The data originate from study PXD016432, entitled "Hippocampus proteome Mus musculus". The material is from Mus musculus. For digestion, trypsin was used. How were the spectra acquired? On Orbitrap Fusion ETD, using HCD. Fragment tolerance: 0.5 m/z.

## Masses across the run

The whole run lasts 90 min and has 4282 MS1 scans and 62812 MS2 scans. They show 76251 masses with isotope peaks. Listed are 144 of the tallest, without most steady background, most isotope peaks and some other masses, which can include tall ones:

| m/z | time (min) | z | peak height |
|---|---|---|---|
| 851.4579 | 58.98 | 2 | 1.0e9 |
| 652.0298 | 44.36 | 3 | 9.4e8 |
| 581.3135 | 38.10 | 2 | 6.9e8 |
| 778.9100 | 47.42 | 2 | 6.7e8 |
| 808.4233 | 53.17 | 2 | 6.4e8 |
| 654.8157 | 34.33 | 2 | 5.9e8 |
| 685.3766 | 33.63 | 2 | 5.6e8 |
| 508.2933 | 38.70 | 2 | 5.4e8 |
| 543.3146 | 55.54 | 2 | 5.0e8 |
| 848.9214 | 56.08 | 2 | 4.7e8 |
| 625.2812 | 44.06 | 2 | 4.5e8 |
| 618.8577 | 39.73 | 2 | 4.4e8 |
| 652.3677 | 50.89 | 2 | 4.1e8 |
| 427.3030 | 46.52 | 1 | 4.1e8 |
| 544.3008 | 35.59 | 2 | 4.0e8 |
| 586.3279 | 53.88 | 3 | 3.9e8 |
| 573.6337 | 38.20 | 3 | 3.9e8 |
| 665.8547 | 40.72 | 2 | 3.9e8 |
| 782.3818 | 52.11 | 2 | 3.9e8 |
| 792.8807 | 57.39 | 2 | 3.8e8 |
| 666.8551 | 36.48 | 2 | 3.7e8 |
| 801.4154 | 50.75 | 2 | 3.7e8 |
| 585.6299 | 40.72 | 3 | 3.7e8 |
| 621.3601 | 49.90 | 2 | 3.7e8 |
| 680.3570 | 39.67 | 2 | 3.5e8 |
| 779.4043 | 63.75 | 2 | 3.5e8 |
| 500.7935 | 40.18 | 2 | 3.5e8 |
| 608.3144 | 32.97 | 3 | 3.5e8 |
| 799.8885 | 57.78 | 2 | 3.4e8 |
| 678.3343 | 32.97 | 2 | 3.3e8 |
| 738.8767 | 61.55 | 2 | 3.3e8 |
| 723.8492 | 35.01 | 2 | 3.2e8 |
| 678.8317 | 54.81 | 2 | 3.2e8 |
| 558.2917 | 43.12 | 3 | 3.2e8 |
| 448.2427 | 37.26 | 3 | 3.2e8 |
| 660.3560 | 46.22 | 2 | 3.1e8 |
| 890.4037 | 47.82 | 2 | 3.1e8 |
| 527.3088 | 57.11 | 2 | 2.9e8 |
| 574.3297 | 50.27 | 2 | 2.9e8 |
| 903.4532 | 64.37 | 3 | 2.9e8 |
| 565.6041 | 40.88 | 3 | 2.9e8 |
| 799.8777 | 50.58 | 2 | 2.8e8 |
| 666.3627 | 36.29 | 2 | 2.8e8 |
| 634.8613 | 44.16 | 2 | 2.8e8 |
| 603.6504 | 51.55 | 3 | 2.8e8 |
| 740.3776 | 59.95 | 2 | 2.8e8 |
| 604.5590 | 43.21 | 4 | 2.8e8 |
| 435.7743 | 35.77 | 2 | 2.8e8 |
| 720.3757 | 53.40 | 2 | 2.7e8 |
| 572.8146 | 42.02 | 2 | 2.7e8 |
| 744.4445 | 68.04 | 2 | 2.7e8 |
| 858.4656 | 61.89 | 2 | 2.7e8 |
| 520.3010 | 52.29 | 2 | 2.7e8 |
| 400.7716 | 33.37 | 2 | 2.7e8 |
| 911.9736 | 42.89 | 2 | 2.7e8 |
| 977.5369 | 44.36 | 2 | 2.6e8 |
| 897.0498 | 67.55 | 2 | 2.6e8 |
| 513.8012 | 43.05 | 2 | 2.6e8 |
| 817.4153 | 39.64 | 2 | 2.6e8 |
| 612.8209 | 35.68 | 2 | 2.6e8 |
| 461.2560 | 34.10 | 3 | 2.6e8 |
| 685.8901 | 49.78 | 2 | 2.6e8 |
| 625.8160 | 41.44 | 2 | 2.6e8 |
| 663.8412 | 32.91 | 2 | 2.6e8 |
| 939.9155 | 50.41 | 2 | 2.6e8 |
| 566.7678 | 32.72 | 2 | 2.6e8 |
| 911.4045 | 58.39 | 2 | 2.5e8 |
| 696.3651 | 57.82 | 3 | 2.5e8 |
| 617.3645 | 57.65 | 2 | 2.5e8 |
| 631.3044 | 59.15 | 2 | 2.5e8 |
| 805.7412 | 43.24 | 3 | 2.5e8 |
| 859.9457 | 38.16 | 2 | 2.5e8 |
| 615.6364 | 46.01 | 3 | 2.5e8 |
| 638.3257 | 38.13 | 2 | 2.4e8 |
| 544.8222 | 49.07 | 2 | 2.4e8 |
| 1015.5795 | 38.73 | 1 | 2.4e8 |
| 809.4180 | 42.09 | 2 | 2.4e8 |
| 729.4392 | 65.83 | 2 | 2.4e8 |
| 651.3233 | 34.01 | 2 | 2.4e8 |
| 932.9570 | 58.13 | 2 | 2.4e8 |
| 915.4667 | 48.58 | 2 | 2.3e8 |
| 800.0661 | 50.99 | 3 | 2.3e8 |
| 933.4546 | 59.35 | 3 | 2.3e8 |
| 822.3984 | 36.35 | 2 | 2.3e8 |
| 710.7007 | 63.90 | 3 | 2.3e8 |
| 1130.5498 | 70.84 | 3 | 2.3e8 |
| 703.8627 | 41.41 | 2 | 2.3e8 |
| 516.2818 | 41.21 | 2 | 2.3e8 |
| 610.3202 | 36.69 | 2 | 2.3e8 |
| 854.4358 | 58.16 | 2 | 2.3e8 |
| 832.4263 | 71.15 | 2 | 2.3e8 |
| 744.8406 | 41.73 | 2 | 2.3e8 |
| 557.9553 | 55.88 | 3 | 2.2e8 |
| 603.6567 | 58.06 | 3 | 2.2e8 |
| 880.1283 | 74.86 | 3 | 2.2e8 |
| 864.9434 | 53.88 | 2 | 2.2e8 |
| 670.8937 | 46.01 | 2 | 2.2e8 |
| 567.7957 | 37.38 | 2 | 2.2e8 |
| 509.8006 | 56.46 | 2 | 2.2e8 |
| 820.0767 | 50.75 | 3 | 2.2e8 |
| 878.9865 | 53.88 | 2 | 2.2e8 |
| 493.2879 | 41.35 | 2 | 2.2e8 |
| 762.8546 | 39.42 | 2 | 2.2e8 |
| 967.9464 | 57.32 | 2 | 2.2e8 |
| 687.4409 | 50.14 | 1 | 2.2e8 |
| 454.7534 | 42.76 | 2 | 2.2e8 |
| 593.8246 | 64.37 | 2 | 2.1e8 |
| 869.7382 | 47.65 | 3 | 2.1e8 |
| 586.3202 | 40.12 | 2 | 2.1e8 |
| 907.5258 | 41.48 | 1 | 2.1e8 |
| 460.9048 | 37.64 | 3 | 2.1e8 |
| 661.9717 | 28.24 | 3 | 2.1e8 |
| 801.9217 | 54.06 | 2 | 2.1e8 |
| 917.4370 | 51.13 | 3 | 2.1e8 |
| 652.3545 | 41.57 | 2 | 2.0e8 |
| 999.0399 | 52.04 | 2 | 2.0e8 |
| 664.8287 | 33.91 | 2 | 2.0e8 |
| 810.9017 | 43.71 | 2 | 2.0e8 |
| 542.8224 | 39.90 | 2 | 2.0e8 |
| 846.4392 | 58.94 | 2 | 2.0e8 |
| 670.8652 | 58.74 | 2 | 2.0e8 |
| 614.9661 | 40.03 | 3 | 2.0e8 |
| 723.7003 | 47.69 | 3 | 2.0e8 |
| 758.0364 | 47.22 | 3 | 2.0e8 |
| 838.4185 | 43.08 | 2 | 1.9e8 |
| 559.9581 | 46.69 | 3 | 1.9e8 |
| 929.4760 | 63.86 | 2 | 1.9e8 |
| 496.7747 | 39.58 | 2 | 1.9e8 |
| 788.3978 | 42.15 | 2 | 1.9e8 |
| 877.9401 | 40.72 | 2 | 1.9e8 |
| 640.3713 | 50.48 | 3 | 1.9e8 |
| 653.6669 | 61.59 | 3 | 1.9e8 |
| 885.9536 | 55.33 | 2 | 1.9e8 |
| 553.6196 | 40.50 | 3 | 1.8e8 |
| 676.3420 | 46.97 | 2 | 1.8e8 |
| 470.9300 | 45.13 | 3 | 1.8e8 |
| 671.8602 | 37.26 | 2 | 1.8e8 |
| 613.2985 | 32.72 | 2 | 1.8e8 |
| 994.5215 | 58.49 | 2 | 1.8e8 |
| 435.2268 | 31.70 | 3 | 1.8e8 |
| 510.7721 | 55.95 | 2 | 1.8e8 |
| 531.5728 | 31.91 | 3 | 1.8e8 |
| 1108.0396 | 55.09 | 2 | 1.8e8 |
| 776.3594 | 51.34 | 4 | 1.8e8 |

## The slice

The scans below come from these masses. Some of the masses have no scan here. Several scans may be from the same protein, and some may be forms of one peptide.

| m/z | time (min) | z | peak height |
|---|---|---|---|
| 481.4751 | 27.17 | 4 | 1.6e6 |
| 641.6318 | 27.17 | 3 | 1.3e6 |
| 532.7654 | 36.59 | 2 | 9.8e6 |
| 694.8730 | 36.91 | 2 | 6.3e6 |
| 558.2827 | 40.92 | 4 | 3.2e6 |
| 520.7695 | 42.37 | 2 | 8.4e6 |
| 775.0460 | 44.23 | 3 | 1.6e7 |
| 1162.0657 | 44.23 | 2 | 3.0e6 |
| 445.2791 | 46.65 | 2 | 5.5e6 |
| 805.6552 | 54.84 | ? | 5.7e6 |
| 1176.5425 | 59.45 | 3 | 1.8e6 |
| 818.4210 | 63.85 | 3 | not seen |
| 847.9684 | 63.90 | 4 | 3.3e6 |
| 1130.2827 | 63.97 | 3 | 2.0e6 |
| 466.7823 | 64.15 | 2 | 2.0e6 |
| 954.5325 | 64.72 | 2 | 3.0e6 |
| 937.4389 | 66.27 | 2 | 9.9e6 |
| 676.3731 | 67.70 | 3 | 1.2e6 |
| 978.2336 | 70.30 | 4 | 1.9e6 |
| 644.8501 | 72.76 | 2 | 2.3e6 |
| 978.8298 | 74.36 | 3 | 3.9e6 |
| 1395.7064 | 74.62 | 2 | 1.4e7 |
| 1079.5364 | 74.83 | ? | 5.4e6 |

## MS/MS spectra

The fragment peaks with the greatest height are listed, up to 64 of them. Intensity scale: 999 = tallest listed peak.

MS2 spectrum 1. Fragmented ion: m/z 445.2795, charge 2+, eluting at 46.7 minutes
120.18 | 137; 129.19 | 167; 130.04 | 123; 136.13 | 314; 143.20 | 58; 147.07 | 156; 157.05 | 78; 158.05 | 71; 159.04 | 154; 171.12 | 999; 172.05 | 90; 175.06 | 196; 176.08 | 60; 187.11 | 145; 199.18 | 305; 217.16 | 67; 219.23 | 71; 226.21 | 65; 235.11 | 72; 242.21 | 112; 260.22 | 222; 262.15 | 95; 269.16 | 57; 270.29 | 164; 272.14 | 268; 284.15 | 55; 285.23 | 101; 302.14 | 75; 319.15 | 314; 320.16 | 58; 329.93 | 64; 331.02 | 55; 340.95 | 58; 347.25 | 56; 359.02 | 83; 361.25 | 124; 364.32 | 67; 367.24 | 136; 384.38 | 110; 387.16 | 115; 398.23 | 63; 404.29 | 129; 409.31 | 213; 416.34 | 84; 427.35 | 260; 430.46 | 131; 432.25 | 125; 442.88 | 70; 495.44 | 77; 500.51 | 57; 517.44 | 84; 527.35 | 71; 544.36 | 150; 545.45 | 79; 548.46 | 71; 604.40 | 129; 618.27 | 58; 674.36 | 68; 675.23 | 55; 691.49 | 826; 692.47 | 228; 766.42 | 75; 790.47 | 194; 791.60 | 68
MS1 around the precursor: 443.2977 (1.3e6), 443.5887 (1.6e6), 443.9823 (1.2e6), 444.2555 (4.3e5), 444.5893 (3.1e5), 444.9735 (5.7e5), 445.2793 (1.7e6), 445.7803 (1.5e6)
Call: VVFNGLLK
Confidence: 0.99
Alternative assignments: none
From: Protein kinase C epsilon type (Prkce, P16054)
Peak assignments: 147.07 (y1), 260.22 (y2), 430.46 (y4), 544.36 (y5), 691.49 (y6), 790.47 (y7), 199.18 (b2), 517.44 (b5), 129.19 (y1-H2O), 242.21 (y2-H2O), 527.35 (y5-NH3), 674.36 (y6-NH3), 171.12 (a2), 432.25 (a4), 120.18 (Imm-F), 692.47 (y6 13C), 791.60 (y7 13C)

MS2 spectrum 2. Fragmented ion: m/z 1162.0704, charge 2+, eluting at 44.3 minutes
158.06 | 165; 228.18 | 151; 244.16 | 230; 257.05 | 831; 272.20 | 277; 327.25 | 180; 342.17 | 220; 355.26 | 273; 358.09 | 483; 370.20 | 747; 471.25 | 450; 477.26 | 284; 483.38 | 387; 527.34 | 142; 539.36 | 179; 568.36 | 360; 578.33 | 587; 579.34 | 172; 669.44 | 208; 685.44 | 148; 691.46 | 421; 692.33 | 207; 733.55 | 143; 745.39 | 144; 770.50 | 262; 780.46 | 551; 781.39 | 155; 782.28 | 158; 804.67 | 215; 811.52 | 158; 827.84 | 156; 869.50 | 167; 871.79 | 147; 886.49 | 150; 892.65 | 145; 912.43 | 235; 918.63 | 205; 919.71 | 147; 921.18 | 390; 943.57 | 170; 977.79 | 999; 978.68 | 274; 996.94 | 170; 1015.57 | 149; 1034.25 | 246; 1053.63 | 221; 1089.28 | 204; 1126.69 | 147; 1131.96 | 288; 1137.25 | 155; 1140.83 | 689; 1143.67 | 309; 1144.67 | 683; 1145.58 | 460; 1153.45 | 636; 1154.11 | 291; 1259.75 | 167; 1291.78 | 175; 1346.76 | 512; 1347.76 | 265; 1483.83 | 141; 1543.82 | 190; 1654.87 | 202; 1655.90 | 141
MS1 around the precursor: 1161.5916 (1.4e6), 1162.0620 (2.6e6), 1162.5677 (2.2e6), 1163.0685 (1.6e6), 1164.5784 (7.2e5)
Call: [+43.0058]-NVIIWGNHSSTQYPDVNHAK
Confidence: 0.90
Alternative assignments: none
From: Malate dehydrogenase, cytoplasmic (Mdh1, P14152)
Peak assignments: 355.26 (y3), 568.36 (y5), 780.46 (y7), 943.57 (y8), 1259.75 (y11), 1346.76 (y12), 1483.83 (y13), 1654.87 (y15), 827.84 (y15 2+), 921.18 (y16 2+), 977.79 (y17 2+), 1034.25 (y18 2+), 158.06 (b1), 257.05 (b2), 370.20 (b3), 483.38 (b4), 669.44 (b5), 1543.82 (b13), 1089.28 (b19 2+), 733.55 (y13-H2O 2+), 342.17 (a3), 1053.63 (b18 2+ or y9-H2O), 1153.45 (precursor-H2O 2+), 781.39 (y7 13C), 1347.76 (y12 13C), 1655.90 (y15 13C)

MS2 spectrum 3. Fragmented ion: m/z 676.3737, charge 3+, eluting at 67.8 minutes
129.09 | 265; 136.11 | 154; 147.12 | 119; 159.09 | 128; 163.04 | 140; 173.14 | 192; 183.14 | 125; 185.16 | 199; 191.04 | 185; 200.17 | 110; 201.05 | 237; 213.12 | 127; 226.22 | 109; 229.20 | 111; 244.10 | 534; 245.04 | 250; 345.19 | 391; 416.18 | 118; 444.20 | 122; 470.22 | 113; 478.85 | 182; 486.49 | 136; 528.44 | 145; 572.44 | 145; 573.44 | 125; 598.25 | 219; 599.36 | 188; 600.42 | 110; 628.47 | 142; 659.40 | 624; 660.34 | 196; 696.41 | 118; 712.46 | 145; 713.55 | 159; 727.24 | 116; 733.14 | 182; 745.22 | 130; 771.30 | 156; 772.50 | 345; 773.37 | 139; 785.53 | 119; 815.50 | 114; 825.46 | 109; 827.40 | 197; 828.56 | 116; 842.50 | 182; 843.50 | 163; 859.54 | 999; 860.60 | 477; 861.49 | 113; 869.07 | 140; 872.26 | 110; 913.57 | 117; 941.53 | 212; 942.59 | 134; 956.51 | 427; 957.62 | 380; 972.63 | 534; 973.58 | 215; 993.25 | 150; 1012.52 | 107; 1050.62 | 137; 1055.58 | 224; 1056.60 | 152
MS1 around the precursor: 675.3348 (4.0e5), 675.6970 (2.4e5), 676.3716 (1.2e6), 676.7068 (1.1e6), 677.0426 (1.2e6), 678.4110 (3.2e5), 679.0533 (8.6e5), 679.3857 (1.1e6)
Call: unassigned

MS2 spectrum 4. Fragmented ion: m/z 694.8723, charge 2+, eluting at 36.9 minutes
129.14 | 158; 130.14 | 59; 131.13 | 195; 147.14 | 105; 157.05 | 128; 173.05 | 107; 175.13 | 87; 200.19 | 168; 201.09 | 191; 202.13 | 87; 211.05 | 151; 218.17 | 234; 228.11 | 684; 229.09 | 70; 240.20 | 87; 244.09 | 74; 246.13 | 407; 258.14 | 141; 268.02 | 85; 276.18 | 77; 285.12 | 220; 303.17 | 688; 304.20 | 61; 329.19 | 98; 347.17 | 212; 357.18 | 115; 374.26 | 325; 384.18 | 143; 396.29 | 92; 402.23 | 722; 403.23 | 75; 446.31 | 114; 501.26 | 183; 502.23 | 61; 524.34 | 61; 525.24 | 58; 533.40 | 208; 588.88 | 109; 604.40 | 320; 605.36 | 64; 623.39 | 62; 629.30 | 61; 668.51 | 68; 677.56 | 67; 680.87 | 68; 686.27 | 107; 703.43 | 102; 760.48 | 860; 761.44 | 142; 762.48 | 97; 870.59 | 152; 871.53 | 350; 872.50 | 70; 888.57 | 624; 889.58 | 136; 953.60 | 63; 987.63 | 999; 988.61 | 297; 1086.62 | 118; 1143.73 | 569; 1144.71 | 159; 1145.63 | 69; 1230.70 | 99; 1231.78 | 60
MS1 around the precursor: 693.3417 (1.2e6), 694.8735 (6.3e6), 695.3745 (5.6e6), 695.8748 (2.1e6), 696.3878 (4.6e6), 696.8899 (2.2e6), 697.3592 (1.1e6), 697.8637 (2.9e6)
Call: [+57.0215]-TSGVVQGVASVAEK
Confidence: 0.85
Alternative assignments: another sequence or form (prob. 0.15)
From: Beta-synuclein (Sncb, Q91ZZ3)
Peak assignments: 147.14 (y1), 276.18 (y2), 347.17 (y3), 446.31 (y4), 533.40 (y5), 604.40 (y6), 703.43 (y7), 760.48 (y8), 888.57 (y9), 987.63 (y10), 1086.62 (y11), 1143.73 (y12), 1230.70 (y13), 246.13 (b2), 303.17 (b3), 402.23 (b4), 501.26 (b5), 629.30 (b6), 129.14 (y1-H2O), 258.14 (y2-H2O), 329.19 (y3-H2O), 870.59 (y9-H2O), 871.53 (y9-NH3), 228.11 (b2-H2O), 285.12 (b3-H2O), 384.18 (b4-H2O), 668.51 (b7-H2O), 131.13 (a1), 218.17 (a2), 374.26 (a4), 403.23 (b4 13C), 502.23 (b5 13C), 605.36 (y6 13C), 761.44 (y8 13C), 872.50 (y9-NH3 13C), 889.58 (y9 13C), 988.61 (y10 13C), 1144.71 (y12 13C), 1231.78 (y13 13C)

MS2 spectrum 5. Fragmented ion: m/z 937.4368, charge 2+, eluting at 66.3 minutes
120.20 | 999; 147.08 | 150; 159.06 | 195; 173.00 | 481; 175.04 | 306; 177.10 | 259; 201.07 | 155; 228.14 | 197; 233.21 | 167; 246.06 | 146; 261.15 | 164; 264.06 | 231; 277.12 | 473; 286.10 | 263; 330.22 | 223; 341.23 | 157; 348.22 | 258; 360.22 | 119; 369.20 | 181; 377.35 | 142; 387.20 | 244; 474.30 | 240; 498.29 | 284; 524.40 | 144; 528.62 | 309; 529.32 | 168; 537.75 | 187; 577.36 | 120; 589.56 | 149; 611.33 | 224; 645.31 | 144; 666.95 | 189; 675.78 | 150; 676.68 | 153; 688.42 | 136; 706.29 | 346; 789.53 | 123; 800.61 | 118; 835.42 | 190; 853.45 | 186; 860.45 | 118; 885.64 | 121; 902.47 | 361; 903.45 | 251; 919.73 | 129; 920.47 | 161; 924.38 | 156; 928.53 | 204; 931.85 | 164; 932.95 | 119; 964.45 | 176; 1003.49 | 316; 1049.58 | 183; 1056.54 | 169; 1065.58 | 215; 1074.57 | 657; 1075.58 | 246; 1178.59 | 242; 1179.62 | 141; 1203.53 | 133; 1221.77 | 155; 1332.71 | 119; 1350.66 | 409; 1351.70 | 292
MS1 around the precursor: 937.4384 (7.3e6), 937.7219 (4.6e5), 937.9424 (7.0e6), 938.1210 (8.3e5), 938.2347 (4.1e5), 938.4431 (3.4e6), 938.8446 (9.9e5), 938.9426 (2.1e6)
Call: [+43.0058]-ELTEEKETAFEFLSSA
Confidence: 0.90
Alternative assignments: none
From: Malate dehydrogenase, cytoplasmic (Mdh1, P14152)
Peak assignments: 177.10 (y2), 264.06 (y3), 377.35 (y4), 524.40 (y5), 173.00 (b1), 286.10 (b2), 387.20 (b3), 645.31 (b5), 902.47 (b7), 1003.49 (b8), 1074.57 (b9), 537.75 (b9 2+), 611.33 (b10 2+), 1350.66 (b11), 675.78 (b11 2+), 159.06 (y2-H2O), 360.22 (y4-NH3), 853.45 (y8-H2O), 369.20 (b3-H2O), 498.29 (b4-H2O), 1056.54 (b9-H2O), 1203.53 (b10-H2O), 1332.71 (b11-H2O), 928.53 (precursor-H2O 2+), 120.20 (Imm-F), 903.45 (b7 13C), 1075.58 (b9 13C), 1351.70 (b11 13C)

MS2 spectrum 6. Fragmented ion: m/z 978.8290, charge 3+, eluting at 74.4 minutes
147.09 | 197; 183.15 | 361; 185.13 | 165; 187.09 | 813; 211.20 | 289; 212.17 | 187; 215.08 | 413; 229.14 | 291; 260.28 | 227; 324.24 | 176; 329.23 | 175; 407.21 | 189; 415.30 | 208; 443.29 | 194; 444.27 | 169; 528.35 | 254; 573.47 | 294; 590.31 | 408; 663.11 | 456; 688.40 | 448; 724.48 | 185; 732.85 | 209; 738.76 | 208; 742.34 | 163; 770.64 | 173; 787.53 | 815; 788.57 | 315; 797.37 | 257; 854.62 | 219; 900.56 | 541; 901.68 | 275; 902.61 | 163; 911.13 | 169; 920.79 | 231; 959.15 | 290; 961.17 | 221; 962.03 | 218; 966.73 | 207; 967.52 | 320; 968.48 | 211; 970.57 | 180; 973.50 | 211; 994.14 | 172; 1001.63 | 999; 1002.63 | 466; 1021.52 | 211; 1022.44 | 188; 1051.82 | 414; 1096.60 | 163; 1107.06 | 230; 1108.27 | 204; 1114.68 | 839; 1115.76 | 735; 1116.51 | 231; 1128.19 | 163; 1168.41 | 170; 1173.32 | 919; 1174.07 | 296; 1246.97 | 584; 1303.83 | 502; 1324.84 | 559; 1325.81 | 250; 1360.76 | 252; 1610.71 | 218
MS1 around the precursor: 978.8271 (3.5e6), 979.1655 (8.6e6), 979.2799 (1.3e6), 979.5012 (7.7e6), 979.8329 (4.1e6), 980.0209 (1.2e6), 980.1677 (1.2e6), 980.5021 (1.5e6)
Call: DVNNFDQDFTREEPILTLVDEAIIK
Confidence: 0.99
Alternative assignments: none
From: Protein kinase C epsilon type (Prkce, P16054)
Peak assignments: 147.09 (y1), 260.28 (y2), 573.47 (y5), 688.40 (y6), 787.53 (y7), 900.56 (y8), 1001.63 (y9), 1114.68 (y10), 1324.84 (y12), 663.11 (y12 2+), 920.79 (y16 2+), 994.14 (y17 2+), 1051.82 (y18 2+), 1173.32 (y20 2+), 1246.97 (y21 2+), 1303.83 (y22 2+), 1360.76 (y23 2+), 215.08 (b2), 329.23 (b3), 443.29 (b4), 590.31 (b5), 1610.71 (b13), 854.62 (b14 2+), 911.13 (b15 2+), 967.52 (b16 2+), 1096.60 (y10-H2O), 187.09 (a2), 788.57 (y7 13C), 901.68 (y8 13C), 1002.63 (y9 13C), 1325.81 (y12 13C)

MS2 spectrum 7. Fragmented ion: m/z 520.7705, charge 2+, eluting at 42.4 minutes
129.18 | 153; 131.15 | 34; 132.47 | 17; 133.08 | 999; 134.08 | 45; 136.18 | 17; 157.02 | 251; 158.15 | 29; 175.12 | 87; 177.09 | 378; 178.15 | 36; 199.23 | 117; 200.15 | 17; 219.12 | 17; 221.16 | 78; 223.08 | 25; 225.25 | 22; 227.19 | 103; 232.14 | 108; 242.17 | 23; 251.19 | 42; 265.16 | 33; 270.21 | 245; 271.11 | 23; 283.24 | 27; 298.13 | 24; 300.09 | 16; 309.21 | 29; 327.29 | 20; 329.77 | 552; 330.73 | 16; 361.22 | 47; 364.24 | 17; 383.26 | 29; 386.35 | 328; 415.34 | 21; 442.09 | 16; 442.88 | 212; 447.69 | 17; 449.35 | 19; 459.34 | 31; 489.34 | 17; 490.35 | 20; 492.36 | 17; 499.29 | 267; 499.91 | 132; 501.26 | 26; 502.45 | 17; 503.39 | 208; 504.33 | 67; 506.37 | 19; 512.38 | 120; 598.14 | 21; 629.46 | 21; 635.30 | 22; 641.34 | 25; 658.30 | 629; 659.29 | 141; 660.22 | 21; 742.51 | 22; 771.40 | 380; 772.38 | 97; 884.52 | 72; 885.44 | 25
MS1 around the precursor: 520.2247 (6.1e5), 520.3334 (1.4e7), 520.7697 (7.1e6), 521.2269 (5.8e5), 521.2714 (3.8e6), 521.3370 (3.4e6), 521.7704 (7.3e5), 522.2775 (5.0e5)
Call: [+43.0058]-LLLHC[+57.0215]EGR
Confidence: 0.85
Alternative assignments: another sequence or form (prob. 0.15)
From: Cell adhesion molecule 3 (Cadm3, Q99N28)
Peak assignments: 175.12 (y1), 232.14 (y2), 361.22 (y3), 658.30 (y5), 329.77 (y5 2+), 771.40 (y6), 386.35 (y6 2+), 884.52 (y7), 442.88 (y7 2+), 157.02 (b1), 270.21 (b2), 383.26 (b3), 641.34 (y5-NH3), 129.18 (a1), 242.17 (a2), 659.29 (y5 13C), 772.38 (y6 13C), 885.44 (y7 13C)

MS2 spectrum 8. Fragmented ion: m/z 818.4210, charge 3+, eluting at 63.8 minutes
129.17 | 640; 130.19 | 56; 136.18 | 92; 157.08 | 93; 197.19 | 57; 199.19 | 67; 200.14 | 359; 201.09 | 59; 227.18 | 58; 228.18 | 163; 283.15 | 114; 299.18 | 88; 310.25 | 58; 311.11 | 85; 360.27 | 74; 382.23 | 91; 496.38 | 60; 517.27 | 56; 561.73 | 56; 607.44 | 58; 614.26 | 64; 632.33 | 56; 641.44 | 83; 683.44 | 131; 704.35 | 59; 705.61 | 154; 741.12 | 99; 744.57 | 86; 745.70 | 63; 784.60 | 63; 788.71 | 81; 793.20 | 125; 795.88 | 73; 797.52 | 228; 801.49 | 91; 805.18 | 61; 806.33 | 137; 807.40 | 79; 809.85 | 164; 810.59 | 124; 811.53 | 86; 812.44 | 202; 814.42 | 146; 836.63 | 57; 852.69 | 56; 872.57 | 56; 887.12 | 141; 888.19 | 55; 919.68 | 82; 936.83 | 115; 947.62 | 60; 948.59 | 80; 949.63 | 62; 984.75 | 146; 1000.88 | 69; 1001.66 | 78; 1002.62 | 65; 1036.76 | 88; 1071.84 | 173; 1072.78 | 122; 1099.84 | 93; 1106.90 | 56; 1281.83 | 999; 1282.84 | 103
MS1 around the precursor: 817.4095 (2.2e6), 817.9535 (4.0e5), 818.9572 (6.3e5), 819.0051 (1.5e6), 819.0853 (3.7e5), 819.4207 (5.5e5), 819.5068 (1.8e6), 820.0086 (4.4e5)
Call: FYAAEVTSALMFLHQHGVIYR
Confidence: 0.99
Alternative assignments: none
From: Protein kinase C epsilon type (Prkce, P16054)
Peak assignments: 607.44 (y5), 744.57 (y6), 872.57 (y7), 561.73 (y9 2+), 793.20 (y13 2+), 836.63 (y14 2+), 887.12 (y15 2+), 936.83 (y16 2+), 1000.88 (y17 2+), 1036.76 (y18 2+), 311.11 (b2), 382.23 (b3), 157.08 (y1-H2O), 283.15 (a2), 812.44 (precursor-H2O 3+), 136.18 (Imm-Y)

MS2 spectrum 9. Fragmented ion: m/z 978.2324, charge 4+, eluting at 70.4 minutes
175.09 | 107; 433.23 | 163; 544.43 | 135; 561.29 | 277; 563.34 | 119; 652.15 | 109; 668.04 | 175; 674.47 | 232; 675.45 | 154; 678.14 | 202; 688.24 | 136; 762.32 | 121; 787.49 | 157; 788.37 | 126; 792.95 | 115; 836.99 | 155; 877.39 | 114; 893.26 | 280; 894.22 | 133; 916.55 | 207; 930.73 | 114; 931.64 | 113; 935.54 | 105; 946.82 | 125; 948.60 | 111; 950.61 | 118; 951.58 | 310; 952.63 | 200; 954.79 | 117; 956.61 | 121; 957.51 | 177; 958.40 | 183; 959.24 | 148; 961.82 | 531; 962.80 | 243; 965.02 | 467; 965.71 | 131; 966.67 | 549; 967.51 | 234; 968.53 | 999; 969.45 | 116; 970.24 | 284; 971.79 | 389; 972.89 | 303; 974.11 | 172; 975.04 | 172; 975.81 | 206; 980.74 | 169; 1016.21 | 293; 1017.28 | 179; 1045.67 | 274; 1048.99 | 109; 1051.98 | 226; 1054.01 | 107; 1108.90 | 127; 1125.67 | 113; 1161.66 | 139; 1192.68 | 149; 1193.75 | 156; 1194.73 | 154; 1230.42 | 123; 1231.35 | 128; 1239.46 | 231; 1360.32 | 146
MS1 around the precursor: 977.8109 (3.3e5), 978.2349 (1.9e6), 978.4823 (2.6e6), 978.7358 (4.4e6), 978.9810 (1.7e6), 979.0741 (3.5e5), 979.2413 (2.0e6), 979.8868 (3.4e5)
Call: KIELAVFHDAPIGYDDFVANC[+57.0215]TIQFEELLQNGSR
Confidence: 0.99
Alternative assignments: none
From: Protein kinase C epsilon type (Prkce, P16054)
Peak assignments: 175.09 (y1), 433.23 (y4), 561.29 (y5), 674.47 (y6), 787.49 (y7), 916.55 (y8), 1045.67 (y9), 1192.68 (y10), 668.04 (b12 2+), 893.26 (b16 2+), 966.67 (b17 2+), 1016.21 (b18 2+), 1051.98 (b19 2+), 1108.90 (b20 2+), 792.95 (b21 3+), 1239.46 (b22 2+), 957.51 (b17-H2O 2+), 1193.75 (a11)

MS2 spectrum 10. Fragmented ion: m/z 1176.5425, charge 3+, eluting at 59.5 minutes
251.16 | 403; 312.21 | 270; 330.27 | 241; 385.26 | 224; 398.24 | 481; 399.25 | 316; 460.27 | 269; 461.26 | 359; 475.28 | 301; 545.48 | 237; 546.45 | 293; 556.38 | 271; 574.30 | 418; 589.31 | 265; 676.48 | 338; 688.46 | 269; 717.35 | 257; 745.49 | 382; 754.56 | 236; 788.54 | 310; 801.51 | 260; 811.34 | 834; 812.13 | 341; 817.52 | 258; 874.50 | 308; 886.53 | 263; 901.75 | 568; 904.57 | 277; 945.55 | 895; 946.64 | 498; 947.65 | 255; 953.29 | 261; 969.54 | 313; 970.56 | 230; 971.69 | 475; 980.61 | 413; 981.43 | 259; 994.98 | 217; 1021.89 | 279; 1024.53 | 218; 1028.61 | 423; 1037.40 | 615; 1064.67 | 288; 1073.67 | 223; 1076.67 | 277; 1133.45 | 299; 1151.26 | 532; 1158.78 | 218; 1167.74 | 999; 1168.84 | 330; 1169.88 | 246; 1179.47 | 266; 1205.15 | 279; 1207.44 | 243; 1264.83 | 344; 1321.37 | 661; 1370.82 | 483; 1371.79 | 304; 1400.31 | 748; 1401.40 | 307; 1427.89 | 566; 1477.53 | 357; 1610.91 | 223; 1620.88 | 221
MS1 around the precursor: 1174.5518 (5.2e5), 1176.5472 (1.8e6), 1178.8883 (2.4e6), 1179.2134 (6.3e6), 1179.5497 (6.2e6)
Call: VTEMLVNVLN[+0.9840]IC[+57.0215]SDDELGSEEDGFDGATAAARK
Confidence: 0.60
Alternative assignments: VTEMLVN[+0.9840]VLNIC[+57.0215]SDDELGSEEDGFDGATAAARK (prob. 0.20); another sequence or form (prob. 0.20)
The doubt is over which residue is modified.
From: Protein phosphatase 3 catalytic subunit alpha (Ppp3ca, P63328), if the peptide is right
Peak assignments under the best match: 688.46 (y7), 745.49 (y8), 1064.67 (y11), 1179.47 (y12), 1151.26 (y22 2+), 1207.44 (y23 2+), 1321.37 (y25 2+), 1477.53 (y28 2+), 330.27 (b3), 461.26 (b4), 574.30 (b5), 886.53 (b8), 312.21 (b3-H2O), 556.38 (b5-H2O)

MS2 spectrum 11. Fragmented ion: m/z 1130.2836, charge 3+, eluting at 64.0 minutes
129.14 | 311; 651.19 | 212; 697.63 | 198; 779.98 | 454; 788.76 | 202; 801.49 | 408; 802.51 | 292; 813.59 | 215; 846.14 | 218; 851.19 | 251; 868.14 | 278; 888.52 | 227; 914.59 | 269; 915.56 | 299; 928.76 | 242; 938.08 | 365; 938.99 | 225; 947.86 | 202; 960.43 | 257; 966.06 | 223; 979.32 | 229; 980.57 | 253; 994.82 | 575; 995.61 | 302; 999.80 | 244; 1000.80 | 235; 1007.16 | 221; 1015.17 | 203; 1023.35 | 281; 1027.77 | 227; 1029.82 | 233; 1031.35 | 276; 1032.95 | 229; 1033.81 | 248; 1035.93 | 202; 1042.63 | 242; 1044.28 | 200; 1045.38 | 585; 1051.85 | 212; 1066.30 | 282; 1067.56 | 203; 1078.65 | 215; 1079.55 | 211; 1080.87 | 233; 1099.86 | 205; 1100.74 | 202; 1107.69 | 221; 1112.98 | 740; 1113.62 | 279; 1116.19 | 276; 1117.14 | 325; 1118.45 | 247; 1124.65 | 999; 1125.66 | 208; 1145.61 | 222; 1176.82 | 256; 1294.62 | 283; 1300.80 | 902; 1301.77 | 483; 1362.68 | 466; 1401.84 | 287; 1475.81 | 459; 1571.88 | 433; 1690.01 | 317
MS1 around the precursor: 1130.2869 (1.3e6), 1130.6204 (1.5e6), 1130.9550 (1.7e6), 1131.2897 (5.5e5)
Call: VFSVLREESESVLTLKGLTPTGMLPSGVLSGGK
Confidence: 0.90
Alternative assignments: none
From: Protein phosphatase 3 catalytic subunit alpha (Ppp3ca, P63328)
Peak assignments: 801.49 (y9), 914.59 (y10), 1300.80 (y14), 651.19 (y14 2+), 1401.84 (y15), 960.43 (b8), 1176.82 (b10), 1362.68 (b12), 1475.81 (b13), 1690.01 (b15), 938.08 (b17 2+), 994.82 (b18 2+), 1294.62 (b24 2+), 129.14 (y1-H2O), 813.59 (b7-H2O), 1045.38 (b19 2+ or y11), 1571.88 (y17 or y31 2+), 1124.65 (precursor-H2O 3+), 1301.77 (y14 13C)

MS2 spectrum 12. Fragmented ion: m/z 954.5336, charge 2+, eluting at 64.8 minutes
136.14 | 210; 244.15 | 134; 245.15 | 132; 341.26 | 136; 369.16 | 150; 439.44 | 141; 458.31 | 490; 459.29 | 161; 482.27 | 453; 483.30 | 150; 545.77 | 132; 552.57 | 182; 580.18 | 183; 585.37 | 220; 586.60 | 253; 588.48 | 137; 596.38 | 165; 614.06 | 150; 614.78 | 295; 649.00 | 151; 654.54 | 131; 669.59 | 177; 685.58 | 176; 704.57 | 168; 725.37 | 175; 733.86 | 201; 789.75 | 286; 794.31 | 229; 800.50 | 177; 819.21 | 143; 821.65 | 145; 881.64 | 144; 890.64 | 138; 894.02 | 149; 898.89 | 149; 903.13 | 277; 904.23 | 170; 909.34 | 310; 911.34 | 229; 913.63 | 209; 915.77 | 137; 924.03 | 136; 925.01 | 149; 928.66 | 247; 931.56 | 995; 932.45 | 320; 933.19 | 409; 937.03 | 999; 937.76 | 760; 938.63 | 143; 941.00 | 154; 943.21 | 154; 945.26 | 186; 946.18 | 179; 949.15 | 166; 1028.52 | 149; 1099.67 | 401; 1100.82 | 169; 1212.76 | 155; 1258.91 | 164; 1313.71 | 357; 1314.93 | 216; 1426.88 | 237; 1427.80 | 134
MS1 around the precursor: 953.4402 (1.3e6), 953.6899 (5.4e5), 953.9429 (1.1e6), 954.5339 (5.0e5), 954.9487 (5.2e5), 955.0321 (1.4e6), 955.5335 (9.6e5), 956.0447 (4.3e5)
Call: [+43.0058]-GGPNIITLADIVKDPVSR
Confidence: 0.80
Alternative assignments: another sequence or form (prob. 0.20)
From: Casein kinase II subunit alpha (Csnk2a1, Q60737), if the peptide is right
Peak assignments: 458.31 (y4), 800.50 (y7), 913.63 (y8), 1028.52 (y9), 1099.67 (y10), 1212.76 (y11), 1313.71 (y12), 1426.88 (y13), 369.16 (b4), 482.27 (b5), 244.15 (y2-H2O), 341.26 (a4), 459.29 (y4 13C), 483.30 (b5 13C), 1100.82 (y10 13C), 1427.80 (y13 13C)

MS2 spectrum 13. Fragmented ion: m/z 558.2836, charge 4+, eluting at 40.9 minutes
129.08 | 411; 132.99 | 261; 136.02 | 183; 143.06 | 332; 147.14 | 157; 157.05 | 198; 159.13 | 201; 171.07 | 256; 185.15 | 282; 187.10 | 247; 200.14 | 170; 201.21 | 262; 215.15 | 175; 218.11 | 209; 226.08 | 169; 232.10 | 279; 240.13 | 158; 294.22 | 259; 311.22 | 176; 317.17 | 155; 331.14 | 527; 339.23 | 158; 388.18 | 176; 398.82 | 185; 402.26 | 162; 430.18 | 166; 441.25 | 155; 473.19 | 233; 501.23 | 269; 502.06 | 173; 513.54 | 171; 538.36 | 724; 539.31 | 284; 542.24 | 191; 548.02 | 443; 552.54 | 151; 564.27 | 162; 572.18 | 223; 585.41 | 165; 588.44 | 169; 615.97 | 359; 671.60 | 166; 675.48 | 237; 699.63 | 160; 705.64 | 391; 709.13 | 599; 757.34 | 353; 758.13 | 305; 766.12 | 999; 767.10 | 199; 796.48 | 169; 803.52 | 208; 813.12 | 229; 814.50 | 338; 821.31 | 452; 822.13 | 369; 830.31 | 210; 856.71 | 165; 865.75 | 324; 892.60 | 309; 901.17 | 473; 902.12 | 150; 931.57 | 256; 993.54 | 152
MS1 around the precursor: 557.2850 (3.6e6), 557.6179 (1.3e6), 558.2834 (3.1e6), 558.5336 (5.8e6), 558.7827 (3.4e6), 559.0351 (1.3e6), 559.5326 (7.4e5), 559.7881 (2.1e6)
Call: LGC[+57.0215]VAAQNGEDAIKQHPFFK
Confidence: 0.99
Alternative assignments: none
From: Protein kinase C epsilon type (Prkce, P16054)
Peak assignments: 147.14 (y1), 294.22 (y2), 441.25 (y3), 538.36 (y4), 675.48 (y5), 803.52 (y6), 931.57 (y7), 615.97 (y10 2+), 709.13 (y12 2+), 766.12 (y13 2+), 865.75 (y15 2+), 901.17 (y16 2+), 171.07 (b2), 331.14 (b3), 430.18 (b4), 814.50 (b8), 129.08 (y1-H2O), 143.06 (a2), 402.26 (a4 or y6 2+), 539.31 (y4 13C)

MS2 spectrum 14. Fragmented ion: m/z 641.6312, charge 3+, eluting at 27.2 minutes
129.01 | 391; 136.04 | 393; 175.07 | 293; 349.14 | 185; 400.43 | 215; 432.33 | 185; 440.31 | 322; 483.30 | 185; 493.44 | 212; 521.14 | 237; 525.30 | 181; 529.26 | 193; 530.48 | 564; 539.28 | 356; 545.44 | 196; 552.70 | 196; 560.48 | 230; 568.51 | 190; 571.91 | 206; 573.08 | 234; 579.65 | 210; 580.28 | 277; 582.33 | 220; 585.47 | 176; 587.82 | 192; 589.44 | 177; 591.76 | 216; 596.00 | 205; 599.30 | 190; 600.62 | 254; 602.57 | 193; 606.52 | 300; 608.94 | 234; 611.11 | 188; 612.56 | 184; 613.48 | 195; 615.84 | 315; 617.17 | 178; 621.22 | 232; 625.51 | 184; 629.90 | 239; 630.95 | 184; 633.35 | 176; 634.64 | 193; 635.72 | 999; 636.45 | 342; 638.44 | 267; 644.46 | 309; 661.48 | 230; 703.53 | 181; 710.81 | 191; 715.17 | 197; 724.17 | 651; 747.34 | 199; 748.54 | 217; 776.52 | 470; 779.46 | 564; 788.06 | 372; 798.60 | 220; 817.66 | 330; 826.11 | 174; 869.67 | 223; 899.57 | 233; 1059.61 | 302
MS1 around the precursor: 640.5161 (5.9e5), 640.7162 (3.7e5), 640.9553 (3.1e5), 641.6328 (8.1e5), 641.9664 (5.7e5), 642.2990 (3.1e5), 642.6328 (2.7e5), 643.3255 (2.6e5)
Call: QGYQC[+57.0215]QVC[+57.0215]TC[+57.0215]VVHKR
Confidence: 0.99
Alternative assignments: none
From: Protein kinase C epsilon type (Prkce, P16054) (or a close relative)
Peak assignments: 175.07 (y1), 440.31 (y3), 539.28 (y4), 638.44 (y5), 798.60 (y6), 899.57 (y7), 1059.61 (y8), 530.48 (y8 2+), 724.17 (y11 2+), 788.06 (y12 2+), 869.67 (y13 2+), 599.30 (y14 3+), 349.14 (b3), 747.34 (b6-H2O), 580.28 (y9 2+ or y13 3+), 635.72 (precursor-H2O 3+), 136.04 (Imm-Y)

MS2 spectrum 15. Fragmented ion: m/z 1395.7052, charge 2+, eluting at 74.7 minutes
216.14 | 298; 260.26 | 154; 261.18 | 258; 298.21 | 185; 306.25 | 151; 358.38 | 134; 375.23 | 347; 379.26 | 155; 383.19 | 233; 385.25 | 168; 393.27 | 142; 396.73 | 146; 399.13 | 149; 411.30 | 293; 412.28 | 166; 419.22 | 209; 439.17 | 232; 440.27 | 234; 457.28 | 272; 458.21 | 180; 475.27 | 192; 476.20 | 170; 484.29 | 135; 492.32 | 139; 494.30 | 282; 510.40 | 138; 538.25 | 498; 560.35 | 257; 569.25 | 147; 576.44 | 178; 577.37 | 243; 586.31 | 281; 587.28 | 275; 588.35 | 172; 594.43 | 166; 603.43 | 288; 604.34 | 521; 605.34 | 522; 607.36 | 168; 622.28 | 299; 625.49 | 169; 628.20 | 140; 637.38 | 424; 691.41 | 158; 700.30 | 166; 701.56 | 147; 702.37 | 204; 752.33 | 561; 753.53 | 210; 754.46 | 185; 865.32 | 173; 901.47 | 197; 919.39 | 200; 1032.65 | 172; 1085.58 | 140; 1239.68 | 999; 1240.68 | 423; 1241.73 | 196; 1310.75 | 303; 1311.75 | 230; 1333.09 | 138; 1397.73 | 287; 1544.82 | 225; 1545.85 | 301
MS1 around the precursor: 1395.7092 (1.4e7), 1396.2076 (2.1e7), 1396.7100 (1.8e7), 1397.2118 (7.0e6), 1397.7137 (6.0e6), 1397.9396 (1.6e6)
Call: SQTTGFPSLITIFSAPNYLDVYNNK
Confidence: 0.99
Alternative assignments: none
From: Protein phosphatase 3 catalytic subunit alpha (Ppp3ca, P63328) (or a close relative)
Peak assignments: 261.18 (y2), 375.23 (y3), 538.25 (y4), 637.38 (y5), 752.33 (y6), 1239.68 (y10), 1310.75 (y11), 1397.73 (y12), 1544.82 (y13), 216.14 (b2), 475.27 (b5), 622.28 (b6), 919.39 (b9), 1032.65 (b10), 457.28 (b5-H2O), 604.34 (b6-H2O), 605.34 (b6-NH3), 702.37 (b7-NH3), 901.47 (b9-H2O), 691.41 (a7), 1240.68 (y10 13C), 1311.75 (y11 13C)

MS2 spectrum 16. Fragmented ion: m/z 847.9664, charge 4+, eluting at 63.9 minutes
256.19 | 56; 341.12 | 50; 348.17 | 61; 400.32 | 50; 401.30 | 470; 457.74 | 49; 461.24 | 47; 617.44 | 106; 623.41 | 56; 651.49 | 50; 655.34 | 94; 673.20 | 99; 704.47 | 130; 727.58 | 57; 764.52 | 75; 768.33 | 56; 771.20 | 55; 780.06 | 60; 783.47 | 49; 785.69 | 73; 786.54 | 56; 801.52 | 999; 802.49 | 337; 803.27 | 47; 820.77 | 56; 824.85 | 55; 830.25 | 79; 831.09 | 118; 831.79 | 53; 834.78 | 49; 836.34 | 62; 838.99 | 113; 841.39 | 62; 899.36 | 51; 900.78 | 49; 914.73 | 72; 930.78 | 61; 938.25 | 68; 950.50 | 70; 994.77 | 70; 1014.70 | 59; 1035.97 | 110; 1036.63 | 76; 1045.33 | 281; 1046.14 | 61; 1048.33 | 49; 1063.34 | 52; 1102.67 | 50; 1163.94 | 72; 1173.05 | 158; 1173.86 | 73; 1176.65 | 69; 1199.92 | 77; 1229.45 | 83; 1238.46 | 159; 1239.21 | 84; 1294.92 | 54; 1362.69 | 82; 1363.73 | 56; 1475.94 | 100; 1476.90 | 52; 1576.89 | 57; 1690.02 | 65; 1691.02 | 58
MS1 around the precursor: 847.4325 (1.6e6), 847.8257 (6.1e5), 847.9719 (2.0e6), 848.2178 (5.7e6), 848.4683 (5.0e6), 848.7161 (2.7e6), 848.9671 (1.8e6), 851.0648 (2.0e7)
The same neutral mass as scan 11, at another charge and at about the same time. Recurring here: that scan's b10, b12, b13, b15, b18 2+, b24 2+, y9 and y10.
Call: VFSVLREESESVLTLKGLTPTGMLPSGVLSGGK
Confidence: 0.99
Alternative assignments: none
From: Protein phosphatase 3 catalytic subunit alpha (Ppp3ca, P63328)
Peak assignments: 348.17 (y4), 461.24 (y5), 617.44 (y7), 704.47 (y8), 801.52 (y9), 401.30 (y9 2+), 914.73 (y10), 1102.67 (y12), 1176.65 (b10), 1362.69 (b12), 1475.94 (b13), 1576.89 (b14), 1690.02 (b15), 994.77 (b18 2+), 1045.33 (b19 2+), 1173.05 (b22 2+), 1238.46 (b23 2+), 1294.92 (b24 2+), 783.47 (y9-H2O), 673.20 (b12-H2O 2+), 1035.97 (b19-H2O 2+), 1229.45 (b23-H2O 2+), 802.49 (y9 13C), 1363.73 (b12 13C), 1476.90 (b13 13C), 1691.02 (b15 13C)

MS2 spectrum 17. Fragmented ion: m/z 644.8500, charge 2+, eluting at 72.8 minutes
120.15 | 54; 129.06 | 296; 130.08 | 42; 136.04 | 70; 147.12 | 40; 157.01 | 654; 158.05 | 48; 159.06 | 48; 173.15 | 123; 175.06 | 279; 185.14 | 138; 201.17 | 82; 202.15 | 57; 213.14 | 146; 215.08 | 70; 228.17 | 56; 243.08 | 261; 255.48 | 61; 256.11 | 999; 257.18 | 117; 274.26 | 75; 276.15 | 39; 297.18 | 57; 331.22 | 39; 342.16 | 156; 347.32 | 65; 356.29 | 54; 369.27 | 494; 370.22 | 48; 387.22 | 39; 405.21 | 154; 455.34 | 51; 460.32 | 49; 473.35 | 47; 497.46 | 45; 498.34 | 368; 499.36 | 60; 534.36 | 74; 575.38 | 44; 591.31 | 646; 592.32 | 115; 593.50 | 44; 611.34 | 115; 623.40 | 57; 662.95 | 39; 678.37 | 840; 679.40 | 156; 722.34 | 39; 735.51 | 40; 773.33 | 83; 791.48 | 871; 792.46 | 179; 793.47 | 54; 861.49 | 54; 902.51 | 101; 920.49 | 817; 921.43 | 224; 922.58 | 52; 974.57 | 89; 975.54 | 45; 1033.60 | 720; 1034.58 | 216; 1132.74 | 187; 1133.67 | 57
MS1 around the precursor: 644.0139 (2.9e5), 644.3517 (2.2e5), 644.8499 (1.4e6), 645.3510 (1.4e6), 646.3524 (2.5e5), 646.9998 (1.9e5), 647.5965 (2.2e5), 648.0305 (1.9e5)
Call: [+43.0058]-LVLELSGEMVR
Confidence: 0.90
Alternative assignments: none
From: NADH dehydrogenase [ubiquinone] iron-sulfur protein 2, mitochondrial (Ndufs2, Q91WD5)
Peak assignments: 175.06 (y1), 274.26 (y2), 405.21 (y3), 534.36 (y4), 591.31 (y5), 678.37 (y6), 791.48 (y7), 920.49 (y8), 1033.60 (y9), 1132.74 (y10), 157.01 (b1), 256.11 (b2), 369.27 (b3), 498.34 (b4), 611.34 (b5), 773.33 (y7-H2O), 902.51 (y8-H2O), 129.06 (a1), 228.17 (a2), 370.22 (b3 13C), 499.36 (b4 13C), 592.32 (y5 13C), 679.40 (y6 13C), 792.46 (y7 13C), 921.43 (y8 13C), 1034.58 (y9 13C), 1133.67 (y10 13C)

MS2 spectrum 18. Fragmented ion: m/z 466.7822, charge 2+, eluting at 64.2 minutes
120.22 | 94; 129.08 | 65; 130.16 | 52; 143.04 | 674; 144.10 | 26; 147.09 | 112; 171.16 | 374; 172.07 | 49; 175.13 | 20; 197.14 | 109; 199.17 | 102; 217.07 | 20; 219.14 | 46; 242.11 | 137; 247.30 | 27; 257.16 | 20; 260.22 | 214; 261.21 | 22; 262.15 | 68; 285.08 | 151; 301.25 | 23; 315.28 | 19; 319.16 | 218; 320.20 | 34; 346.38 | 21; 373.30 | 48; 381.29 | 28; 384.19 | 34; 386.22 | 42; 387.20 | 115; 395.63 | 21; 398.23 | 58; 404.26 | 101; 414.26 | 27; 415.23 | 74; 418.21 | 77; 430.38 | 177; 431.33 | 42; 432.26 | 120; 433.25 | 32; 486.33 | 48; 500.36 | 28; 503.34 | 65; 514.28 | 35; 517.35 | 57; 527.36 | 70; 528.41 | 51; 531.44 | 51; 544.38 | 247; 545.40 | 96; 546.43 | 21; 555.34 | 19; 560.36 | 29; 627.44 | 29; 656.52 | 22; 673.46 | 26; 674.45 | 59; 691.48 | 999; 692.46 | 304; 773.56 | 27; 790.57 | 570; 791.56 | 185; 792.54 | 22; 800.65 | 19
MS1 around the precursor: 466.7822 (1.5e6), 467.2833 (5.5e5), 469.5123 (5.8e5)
Relative to scan 1, the neutral mass is about 43.01 Da heavier. Recurring here: that scan's y1, y2, y4, y5, y6 and y7. Moved by the same mass: scan 1's b2 to 242.11, b5 to 560.36.
Call: [+43.0058]-VVFNGLLK
Confidence: 0.85
Alternative assignments: another sequence or form (prob. 0.15)
From: Protein kinase C epsilon type (Prkce, P16054)
Peak assignments: 147.09 (y1), 260.22 (y2), 373.30 (y3), 430.38 (y4), 544.38 (y5), 691.48 (y6), 790.57 (y7), 143.04 (b1), 242.11 (b2), 503.34 (b4), 560.36 (b5), 527.36 (y5-NH3), 674.45 (y6-NH3), 773.56 (y7-NH3), 486.33 (b4-NH3), 120.22 (Imm-F), 431.33 (y4 13C), 545.40 (y5 13C), 692.46 (y6 13C), 791.56 (y7 13C)

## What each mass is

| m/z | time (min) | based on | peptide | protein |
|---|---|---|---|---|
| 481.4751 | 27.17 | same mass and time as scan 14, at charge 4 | QGYQC[+57.0215]QVC[+57.0215]TC[+57.0215]VVHKR | Prkce (or a close relative) |
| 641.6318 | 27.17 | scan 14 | QGYQC[+57.0215]QVC[+57.0215]TC[+57.0215]VVHKR | Prkce (or a close relative) |
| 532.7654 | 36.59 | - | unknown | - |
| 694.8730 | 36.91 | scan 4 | [+57.0215]-TSGVVQGVASVAEK | Sncb |
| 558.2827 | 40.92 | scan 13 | LGC[+57.0215]VAAQNGEDAIKQHPFFK | Prkce |
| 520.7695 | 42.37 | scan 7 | [+43.0058]-LLLHC[+57.0215]EGR | Cadm3 |
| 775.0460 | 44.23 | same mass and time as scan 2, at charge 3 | [+43.0058]-NVIIWGNHSSTQYPDVNHAK | Mdh1 |
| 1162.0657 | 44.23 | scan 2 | [+43.0058]-NVIIWGNHSSTQYPDVNHAK | Mdh1 |
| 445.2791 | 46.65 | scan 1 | VVFNGLLK | Prkce |
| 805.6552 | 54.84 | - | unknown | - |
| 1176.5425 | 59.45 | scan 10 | VTEMLVNVLN[+0.9840]IC[+57.0215]SDDELGSEEDGFDGATAAARK (uncertain) | Ppp3ca, if the peptide is right |
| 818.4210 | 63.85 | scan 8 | FYAAEVTSALMFLHQHGVIYR | Prkce |
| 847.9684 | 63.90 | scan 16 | VFSVLREESESVLTLKGLTPTGMLPSGVLSGGK | Ppp3ca |
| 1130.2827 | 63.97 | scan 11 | VFSVLREESESVLTLKGLTPTGMLPSGVLSGGK | Ppp3ca |
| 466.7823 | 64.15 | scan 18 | [+43.0058]-VVFNGLLK | Prkce |
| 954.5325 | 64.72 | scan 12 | [+43.0058]-GGPNIITLADIVKDPVSR (uncertain) | Csnk2a1, if the peptide is right |
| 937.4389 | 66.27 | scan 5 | [+43.0058]-ELTEEKETAFEFLSSA | Mdh1 |
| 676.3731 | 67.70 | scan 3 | unknown | - |
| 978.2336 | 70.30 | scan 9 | KIELAVFHDAPIGYDDFVANC[+57.0215]TIQFEELLQNGSR | Prkce |
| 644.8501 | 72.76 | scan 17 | [+43.0058]-LVLELSGEMVR | Ndufs2 |
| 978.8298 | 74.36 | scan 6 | DVNNFDQDFTREEPILTLVDEAIIK | Prkce |
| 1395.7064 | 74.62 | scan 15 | SQTTGFPSLITIFSAPNYLDVYNNK | Ppp3ca (or a close relative) |
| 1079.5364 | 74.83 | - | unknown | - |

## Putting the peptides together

- Scans 1, 6, 8, 9, 13, 14 and 18: 6 peptides of Protein kinase C epsilon type (Prkce, P16054). These scans cover residues 2-9, 78-111, 197-211, 511-531, 650-669 and 694-718 of its 737 residues. 1 of the peptides could also come from a close relative.
- Scans 2 and 5: 2 peptides of Malate dehydrogenase, cytoplasmic (Mdh1, P14152). These scans cover residues 180-199 and 319-334 of its 334 residues.
- Scans 11, 15 and 16: 2 peptides of Protein phosphatase 3 catalytic subunit alpha (Ppp3ca, P63328). These scans cover residues 294-318 and 409-441 of its 521 residues. 1 of the peptides could also come from a close relative. Scan 10 may belong here too.